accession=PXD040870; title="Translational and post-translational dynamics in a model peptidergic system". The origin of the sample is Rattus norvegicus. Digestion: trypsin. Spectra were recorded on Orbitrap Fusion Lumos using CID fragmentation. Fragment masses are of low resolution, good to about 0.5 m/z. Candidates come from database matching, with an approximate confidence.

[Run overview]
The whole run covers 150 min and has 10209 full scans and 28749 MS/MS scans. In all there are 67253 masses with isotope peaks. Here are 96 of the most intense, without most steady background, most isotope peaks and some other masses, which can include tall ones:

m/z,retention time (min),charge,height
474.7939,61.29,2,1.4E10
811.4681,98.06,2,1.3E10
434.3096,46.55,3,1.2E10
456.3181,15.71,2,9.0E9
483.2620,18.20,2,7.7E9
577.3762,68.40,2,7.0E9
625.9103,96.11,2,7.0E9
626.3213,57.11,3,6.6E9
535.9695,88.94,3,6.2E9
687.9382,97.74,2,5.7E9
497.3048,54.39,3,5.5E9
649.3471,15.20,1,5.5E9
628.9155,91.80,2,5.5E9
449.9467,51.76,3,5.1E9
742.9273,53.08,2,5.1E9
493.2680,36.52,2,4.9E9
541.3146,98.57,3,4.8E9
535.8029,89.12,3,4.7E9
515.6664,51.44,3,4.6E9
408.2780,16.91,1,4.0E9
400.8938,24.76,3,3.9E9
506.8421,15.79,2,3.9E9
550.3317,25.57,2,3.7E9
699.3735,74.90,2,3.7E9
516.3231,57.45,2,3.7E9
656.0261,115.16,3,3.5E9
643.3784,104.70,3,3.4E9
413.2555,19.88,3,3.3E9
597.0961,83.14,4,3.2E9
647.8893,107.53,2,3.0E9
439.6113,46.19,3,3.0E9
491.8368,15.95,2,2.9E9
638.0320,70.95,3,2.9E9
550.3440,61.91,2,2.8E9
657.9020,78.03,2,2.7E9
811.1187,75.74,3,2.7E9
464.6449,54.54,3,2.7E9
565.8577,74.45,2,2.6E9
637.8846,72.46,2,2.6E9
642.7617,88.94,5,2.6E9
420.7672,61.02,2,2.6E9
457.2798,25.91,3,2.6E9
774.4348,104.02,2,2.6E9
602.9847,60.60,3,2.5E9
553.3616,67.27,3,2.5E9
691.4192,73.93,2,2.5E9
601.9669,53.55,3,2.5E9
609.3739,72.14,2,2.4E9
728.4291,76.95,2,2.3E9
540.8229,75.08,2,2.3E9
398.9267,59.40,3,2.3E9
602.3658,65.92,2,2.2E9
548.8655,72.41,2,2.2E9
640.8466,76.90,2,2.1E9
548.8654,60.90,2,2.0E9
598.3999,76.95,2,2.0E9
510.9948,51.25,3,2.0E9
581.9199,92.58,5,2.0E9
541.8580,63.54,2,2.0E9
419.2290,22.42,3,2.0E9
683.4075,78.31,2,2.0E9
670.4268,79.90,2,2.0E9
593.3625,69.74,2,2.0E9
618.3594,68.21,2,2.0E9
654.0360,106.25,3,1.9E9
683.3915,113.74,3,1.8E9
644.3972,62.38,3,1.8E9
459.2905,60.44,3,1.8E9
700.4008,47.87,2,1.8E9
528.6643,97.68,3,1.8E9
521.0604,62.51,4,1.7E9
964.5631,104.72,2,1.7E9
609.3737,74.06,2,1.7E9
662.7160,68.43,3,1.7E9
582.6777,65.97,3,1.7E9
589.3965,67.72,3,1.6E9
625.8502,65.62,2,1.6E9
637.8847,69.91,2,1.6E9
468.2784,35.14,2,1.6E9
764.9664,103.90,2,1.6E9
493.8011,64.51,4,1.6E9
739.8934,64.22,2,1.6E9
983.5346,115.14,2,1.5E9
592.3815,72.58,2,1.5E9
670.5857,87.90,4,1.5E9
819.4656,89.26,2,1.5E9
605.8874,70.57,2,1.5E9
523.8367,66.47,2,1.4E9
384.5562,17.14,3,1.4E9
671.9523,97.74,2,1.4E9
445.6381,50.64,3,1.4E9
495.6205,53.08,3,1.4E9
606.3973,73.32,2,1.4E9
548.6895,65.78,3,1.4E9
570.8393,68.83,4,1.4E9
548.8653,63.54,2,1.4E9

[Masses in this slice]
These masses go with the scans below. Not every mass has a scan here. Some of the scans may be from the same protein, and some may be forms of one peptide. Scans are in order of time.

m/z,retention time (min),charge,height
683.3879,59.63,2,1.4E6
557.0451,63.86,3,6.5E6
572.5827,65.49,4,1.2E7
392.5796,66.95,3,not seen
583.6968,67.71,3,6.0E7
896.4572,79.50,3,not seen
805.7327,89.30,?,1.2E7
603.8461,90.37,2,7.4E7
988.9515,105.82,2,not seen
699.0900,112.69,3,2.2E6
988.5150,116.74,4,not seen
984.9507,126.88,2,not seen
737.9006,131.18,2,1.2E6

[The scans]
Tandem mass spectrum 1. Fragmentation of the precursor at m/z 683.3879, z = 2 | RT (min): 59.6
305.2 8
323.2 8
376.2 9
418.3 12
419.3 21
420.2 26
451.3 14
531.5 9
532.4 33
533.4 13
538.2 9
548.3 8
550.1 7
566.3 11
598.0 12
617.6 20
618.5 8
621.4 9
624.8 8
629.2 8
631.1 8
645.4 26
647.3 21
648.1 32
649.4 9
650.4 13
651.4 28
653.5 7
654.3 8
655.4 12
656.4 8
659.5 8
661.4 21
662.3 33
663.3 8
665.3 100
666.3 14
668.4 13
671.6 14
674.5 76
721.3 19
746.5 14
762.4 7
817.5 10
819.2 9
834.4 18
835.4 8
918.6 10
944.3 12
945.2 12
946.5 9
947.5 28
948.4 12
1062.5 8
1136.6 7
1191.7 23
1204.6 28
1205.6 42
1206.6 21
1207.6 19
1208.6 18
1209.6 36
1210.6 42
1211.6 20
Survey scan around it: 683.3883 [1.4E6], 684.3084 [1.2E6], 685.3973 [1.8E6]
Leading candidate: (tmtpro)-NLITATSGER
Certainty: very likely, 95%
Fragment annotation: 419.3 -> b1, 532.4 -> b2, 533.4 -> b2 isotope, 645.4 -> b3, 674.5 -> precursor-H2O++, 721.3 -> y7, 746.5 -> b4, 817.5 -> b5, 834.4 -> y8, 835.4 -> y8 isotope, 918.6 -> b6, 947.5 -> y9, 948.4 -> y9 isotope, 1062.5 -> b8, 1191.7 -> b9

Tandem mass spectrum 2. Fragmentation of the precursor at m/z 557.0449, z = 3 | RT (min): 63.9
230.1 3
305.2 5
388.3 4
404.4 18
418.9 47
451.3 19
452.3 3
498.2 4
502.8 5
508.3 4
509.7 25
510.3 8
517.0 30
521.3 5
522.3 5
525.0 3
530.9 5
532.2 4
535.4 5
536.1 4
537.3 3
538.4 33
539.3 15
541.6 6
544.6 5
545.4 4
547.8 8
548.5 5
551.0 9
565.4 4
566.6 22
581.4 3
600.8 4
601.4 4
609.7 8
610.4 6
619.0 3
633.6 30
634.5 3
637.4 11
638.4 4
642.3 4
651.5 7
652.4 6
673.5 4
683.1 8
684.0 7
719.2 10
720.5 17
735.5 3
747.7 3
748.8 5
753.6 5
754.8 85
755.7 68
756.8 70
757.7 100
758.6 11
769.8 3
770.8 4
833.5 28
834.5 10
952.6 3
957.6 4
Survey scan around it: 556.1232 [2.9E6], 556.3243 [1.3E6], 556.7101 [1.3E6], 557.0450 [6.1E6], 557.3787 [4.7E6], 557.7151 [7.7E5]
Leading candidate: (tmtpro)-VK(tmtpro)PVVSK(tmtpro)
Certainty: near certain, 99%
Fragment annotation: 404.4 -> b1, 418.9 -> b2++, 451.3 -> y1, 452.3 -> y1 isotope, 517.0 -> b4++, 521.3 -> y2-NH3, 538.4 -> y2, 539.3 -> y2 isotope, 551.0 -> precursor-H2O+++, 566.6 -> b5++, 633.6 -> y6++, 637.4 -> y3, 638.4 -> y3 isotope, 833.5 -> y5, 834.5 -> y5 isotope

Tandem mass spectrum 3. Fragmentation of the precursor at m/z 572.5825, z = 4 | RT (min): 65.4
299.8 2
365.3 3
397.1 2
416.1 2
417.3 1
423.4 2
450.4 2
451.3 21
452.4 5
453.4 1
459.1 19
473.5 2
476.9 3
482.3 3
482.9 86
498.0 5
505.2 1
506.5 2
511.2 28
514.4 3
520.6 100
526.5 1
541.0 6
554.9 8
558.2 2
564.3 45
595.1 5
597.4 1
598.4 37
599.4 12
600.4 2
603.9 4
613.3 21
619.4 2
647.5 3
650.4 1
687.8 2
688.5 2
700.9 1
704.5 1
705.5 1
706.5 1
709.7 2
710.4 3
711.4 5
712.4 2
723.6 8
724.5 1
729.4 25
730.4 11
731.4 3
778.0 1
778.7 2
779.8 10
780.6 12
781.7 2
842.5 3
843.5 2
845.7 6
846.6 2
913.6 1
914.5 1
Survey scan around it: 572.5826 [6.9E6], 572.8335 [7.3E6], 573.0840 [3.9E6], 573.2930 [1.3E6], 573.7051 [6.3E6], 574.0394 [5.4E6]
Leading candidate: (tmtpro)-QK(tmtpro)EGHGEAIMFK(tmtpro)
Certainty: near certain, 99%
Fragment annotation: 299.8 -> y2++, 365.3 -> y3++, 451.3 -> y1, 452.4 -> y1 isotope, 459.1 -> b7+++, 482.9 -> b8+++, 498.0 -> b3++, 520.6 -> b9+++, 564.3 -> b10+++, 595.1 -> b5++, 598.4 -> y2, 599.4 -> y2 isotope, 613.3 -> b11+++ or y11-H2O+++, 647.5 -> y9++, 711.4 -> y3-H2O, 712.4 -> y3-H2O isotope, 723.6 -> b8++, 729.4 -> y3, 730.4 -> y3 isotope, 779.8 -> b9++, 842.5 -> y4, 843.5 -> y4 isotope, 845.7 -> b10++

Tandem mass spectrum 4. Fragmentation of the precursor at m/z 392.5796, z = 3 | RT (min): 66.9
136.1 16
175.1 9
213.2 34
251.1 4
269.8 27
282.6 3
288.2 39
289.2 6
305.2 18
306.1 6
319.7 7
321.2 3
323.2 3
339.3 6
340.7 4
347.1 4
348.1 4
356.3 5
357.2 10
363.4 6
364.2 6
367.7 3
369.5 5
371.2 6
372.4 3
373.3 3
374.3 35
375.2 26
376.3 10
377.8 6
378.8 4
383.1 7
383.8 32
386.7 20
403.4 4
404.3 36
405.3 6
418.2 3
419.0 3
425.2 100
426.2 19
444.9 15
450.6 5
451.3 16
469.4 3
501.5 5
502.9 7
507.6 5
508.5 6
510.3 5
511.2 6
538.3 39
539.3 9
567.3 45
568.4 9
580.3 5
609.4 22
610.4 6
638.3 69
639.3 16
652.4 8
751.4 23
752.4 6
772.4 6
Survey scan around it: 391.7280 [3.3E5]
Leading candidate: (tmtpro)-VYALHLR
Certainty: near certain, 99%
Fragment annotation: 136.1 -> imm. Y, 175.1 -> y1, 213.2 -> y3++, 269.8 -> y4++, 288.2 -> y2, 305.2 -> y5++, 404.3 -> b1, 405.3 -> b1 isotope, 425.2 -> y3, 426.2 -> y3 isotope, 444.9 -> b5++, 501.5 -> b6++, 538.3 -> y4, 567.3 -> b2, 568.4 -> b2 isotope, 609.4 -> y5, 638.3 -> b3, 639.3 -> b3 isotope, 751.4 -> b4, 752.4 -> b4 isotope, 772.4 -> y6

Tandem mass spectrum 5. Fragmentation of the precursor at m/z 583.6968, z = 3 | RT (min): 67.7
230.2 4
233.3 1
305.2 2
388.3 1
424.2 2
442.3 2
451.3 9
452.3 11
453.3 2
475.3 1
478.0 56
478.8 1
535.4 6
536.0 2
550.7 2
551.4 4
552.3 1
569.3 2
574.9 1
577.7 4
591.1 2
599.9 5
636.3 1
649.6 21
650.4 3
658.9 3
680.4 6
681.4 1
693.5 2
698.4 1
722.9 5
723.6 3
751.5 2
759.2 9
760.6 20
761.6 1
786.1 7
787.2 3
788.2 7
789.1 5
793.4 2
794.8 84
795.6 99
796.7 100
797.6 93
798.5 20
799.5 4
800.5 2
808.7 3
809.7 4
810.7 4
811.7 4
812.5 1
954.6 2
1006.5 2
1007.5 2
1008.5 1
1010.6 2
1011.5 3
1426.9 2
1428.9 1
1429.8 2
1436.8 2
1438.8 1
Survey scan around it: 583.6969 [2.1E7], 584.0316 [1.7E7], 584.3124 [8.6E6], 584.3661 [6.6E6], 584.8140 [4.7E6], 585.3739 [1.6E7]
Leading candidate: (tmtpro)-FVEDAK(tmtpro)K(tmtpro)
Certainty: near certain, 99%
Fragment annotation: 424.2 -> a1, 442.3 -> y2++, 451.3 -> y1, 452.3 -> b1, 453.3 -> b1 isotope, 478.0 -> y3++, 535.4 -> y4++, 551.4 -> b2, 552.3 -> b2 isotope, 577.7 -> precursor-H2O+++, 599.9 -> y5++, 649.6 -> y6++, 680.4 -> b3, 681.4 -> b3 isotope, 954.6 -> y3

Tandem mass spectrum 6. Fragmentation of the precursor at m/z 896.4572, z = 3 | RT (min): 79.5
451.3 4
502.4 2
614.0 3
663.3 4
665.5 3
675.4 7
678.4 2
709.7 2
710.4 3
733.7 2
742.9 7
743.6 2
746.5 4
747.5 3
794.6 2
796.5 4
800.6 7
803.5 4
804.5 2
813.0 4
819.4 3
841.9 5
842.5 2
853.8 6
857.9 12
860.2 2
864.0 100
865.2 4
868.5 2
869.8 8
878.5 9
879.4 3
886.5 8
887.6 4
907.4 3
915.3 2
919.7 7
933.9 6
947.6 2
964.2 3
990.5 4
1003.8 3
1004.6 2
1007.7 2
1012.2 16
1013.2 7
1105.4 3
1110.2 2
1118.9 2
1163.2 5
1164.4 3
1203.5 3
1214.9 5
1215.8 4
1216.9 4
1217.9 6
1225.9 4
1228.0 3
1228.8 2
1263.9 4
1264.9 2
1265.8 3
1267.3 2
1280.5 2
Leading candidate: (tmtpro)-GVSDEDT(ph)DEEK(tmtpro)ETLK(tmtpro)
Certainty: near certain, 98%
Fragment annotation: 451.3 -> y1, 663.3 -> b4, 665.5 -> y3, 794.6 -> y4, 800.6 -> y8++, 864.0 -> precursor-H3PO4+++, 907.4 -> b6, 964.2 -> y11-H3PO4++, 990.5 -> b7-H3PO4, 1012.2 -> b12++, 1203.5 -> b8

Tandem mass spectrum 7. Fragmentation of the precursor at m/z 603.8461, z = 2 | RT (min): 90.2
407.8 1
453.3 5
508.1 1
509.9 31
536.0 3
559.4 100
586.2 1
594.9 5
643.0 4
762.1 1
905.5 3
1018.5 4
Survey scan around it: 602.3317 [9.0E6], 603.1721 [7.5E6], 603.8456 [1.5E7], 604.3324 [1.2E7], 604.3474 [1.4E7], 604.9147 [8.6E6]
Leading candidate: (tmtpro)-GVGGAC(cam)VLVA
Certainty: toss-up, 60%
Fragment annotation: 594.9 -> precursor-H2O++, 905.5 -> b7, 1018.5 -> b8

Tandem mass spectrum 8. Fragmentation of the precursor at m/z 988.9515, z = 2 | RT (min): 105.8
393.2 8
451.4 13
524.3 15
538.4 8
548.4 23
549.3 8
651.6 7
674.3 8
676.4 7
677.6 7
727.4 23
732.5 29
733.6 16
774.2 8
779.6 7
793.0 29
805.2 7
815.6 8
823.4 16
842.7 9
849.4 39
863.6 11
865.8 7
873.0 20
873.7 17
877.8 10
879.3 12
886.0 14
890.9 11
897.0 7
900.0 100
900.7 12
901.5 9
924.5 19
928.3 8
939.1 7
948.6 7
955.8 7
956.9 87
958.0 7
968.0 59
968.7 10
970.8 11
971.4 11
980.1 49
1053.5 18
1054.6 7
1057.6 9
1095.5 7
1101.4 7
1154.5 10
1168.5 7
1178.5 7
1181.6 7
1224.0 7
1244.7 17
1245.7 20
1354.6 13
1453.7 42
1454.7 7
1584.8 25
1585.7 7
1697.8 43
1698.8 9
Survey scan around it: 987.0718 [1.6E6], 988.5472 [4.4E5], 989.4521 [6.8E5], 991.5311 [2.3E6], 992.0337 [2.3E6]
Leading candidate: (tmtpro)-SGTSWTEGDEVMLTC(cam)
Certainty: near certain, 99%
Fragment annotation: 393.2 -> y3, 524.3 -> y4, 823.4 -> b5, 924.5 -> b6 or y8, 980.1 -> precursor-H2O++, 1053.5 -> b7 or y9, 1154.5 -> y10, 1354.6 -> b10, 1453.7 -> b11, 1454.7 -> b11 isotope, 1584.8 -> b12, 1697.8 -> b13, 1698.8 -> b13 isotope

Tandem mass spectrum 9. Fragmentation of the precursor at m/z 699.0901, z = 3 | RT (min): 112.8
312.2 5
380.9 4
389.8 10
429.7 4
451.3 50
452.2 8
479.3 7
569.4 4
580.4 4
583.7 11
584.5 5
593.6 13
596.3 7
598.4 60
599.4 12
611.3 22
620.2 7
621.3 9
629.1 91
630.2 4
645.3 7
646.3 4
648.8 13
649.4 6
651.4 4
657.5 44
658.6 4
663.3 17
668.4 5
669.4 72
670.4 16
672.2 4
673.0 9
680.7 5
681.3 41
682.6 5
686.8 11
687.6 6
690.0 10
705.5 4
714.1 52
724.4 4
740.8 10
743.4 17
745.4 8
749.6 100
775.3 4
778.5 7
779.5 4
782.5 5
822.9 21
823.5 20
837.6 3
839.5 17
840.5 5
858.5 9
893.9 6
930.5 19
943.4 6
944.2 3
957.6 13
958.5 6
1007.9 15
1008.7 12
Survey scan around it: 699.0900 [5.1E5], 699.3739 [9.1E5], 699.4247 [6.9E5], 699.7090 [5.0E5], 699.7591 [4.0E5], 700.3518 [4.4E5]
Leading candidate: (tmtpro)-GGLNVLVNNAGIAFK(tmtpro)
Certainty: near certain, 99%
Fragment annotation: 451.3 -> y1, 452.2 -> y1 isotope, 479.3 -> b7++, 580.4 -> y2-H2O, 593.6 -> b9++, 598.4 -> y2, 599.4 -> y2 isotope, 629.1 -> b10++, 651.4 -> y3-H2O, 657.5 -> b11++, 669.4 -> y3, 670.4 -> y3 isotope, 714.1 -> b12++, 745.4 -> b5, 749.6 -> b13++, 822.9 -> b14++, 839.5 -> y5, 858.5 -> b6, 957.6 -> b7, 958.5 -> b7 isotope

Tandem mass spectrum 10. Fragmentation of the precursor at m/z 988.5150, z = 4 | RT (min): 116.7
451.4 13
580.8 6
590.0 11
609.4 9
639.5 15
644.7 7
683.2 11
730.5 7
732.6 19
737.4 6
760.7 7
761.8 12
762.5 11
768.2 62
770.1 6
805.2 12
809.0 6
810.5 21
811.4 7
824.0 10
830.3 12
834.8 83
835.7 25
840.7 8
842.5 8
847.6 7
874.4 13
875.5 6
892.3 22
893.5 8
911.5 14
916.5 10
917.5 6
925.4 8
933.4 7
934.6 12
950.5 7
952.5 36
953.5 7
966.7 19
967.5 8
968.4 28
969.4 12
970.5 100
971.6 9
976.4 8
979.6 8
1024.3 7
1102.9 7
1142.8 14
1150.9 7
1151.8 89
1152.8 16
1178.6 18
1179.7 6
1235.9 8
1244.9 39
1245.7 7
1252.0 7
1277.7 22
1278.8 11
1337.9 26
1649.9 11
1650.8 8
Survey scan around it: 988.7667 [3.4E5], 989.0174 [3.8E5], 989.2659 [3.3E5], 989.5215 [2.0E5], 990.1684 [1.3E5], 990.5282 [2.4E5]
Leading candidate: (tmtpro)-VDYQTGPIVWGEPGTN(deam)GQHAFYQLIHQGTK(tmtpro)
Certainty: likely, 80%
Fragment annotation: 451.4 -> y1, 590.0 -> b8++, 609.4 -> y3, 639.5 -> b9++, 683.2 -> y15+++, 732.6 -> b10++, 737.4 -> y4, 768.2 -> y18+++, 770.1 -> y10++, 810.5 -> b4, 811.4 -> b4 isotope, 830.3 -> y20+++, 892.3 -> y21+++, 893.5 -> b5-H2O, 911.5 -> b5, 925.4 -> y22+++, 950.5 -> b6-H2O, 966.7 -> y14++, 968.4 -> b6, 969.4 -> b6 isotope, 970.5 -> y6-NH3, 971.6 -> y6-NH3 isotope, 1024.3 -> y15++, 1142.8 -> y18-H2O++, 1151.8 -> y18++, 1178.6 -> b8, 1179.7 -> b8 isotope, 1244.9 -> y20++, 1277.7 -> b9, 1278.8 -> b9 isotope, 1337.9 -> y21++, 1649.9 -> b12, 1650.8 -> b12 isotope

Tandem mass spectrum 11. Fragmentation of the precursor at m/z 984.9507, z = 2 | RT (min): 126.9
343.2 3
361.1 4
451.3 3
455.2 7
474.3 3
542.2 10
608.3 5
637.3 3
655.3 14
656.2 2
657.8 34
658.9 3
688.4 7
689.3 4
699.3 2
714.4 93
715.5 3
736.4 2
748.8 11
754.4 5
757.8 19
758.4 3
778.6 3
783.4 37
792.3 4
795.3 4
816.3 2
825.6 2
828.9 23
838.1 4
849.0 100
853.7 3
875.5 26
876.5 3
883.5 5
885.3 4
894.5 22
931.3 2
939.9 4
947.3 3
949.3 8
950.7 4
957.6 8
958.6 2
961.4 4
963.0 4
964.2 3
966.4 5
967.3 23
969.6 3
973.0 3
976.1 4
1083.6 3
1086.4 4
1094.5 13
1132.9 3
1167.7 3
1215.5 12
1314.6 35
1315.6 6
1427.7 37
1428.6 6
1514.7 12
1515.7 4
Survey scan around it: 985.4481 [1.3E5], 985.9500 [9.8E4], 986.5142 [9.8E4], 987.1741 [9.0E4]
Leading candidate: (tmtpro)-FEC(cam)SEEEVLSC(cam)LY
Certainty: near certain, 99%
Fragment annotation: 455.2 -> y3, 542.2 -> y4, 637.3 -> y5-H2O, 655.3 -> y5, 656.2 -> y5 isotope, 736.4 -> y6-H2O, 754.4 -> y6, 883.5 -> y7, 957.6 -> b5, 958.6 -> b5 isotope, 976.1 -> precursor-H2O++, 1086.4 -> b6, 1215.5 -> b7, 1314.6 -> b8, 1315.6 -> b8 isotope, 1427.7 -> b9, 1428.6 -> b9 isotope, 1514.7 -> b10, 1515.7 -> b10 isotope

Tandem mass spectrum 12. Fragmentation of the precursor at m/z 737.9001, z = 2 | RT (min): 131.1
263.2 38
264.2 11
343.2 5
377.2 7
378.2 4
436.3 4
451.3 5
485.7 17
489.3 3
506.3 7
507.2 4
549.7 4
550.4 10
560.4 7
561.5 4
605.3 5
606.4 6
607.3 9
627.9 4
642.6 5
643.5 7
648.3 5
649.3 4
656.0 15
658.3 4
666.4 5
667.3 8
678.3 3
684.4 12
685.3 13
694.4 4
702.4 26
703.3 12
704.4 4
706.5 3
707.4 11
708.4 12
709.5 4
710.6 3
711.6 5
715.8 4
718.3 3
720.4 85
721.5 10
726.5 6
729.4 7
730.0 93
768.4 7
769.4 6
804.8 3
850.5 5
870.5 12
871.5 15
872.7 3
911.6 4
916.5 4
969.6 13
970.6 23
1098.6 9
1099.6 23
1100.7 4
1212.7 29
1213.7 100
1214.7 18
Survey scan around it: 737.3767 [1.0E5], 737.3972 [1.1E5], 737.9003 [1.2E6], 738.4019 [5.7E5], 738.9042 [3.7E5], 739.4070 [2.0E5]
Leading candidate: (tmtpro)-VGVFYVENPF
Certainty: very likely, 90%
Fragment annotation: 263.2 -> y2, 377.2 -> y3, 489.3 -> y4-NH3, 506.3 -> y4, 560.4 -> b3, 605.3 -> y5, 707.4 -> b4, 768.4 -> y6, 870.5 -> b5, 969.6 -> b6, 1098.6 -> b7, 1212.7 -> b8

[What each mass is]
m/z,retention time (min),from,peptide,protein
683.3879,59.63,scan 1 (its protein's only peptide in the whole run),(tmtpro)-NLITATSGER,Prkdc (rests on one peptide)
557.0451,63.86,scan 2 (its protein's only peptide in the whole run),(tmtpro)-VK(tmtpro)PVVSK(tmtpro),Fads6 (rests on one peptide)
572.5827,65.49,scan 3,(tmtpro)-QK(tmtpro)EGHGEAIMFK(tmtpro),Padi2
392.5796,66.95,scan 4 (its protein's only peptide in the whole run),(tmtpro)-VYALHLR,Dhx58 (rests on one peptide)
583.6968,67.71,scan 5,(tmtpro)-FVEDAK(tmtpro)K(tmtpro),a variant or close relative of Cbr1
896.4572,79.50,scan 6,(tmtpro)-GVSDEDT(ph)DEEK(tmtpro)ETLK(tmtpro),Rabgap1
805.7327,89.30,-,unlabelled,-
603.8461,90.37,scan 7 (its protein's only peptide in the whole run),(tmtpro)-GVGGAC(cam)VLVA (uncertain),"Rpl27a, if the peptide is right (rests on one peptide)"
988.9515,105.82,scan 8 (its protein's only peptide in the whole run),(tmtpro)-SGTSWTEGDEVMLTC(cam),Bcam (rests on one peptide)
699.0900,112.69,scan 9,(tmtpro)-GGLNVLVNNAGIAFK(tmtpro),Cbr1
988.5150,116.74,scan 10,(tmtpro)-VDYQTGPIVWGEPGTN(deam)GQHAFYQLIHQGTK(tmtpro) (uncertain),"Gpi, if the peptide is right"
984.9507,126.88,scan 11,(tmtpro)-FEC(cam)SEEEVLSC(cam)LY,Prkaa1
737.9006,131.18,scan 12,(tmtpro)-VGVFYVENPF,Padi2

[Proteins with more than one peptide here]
- Scans 3 and 12: 2 peptides of Protein-arginine deiminase type-2 (Padi2, P20717). These scans cover residues 212-221 and 505-516 of its 665 residues.
- Scans 5 and 9: 2 peptides of Carbonyl reductase [NADPH] 1 (Cbr1, P47727) or of its close relatives.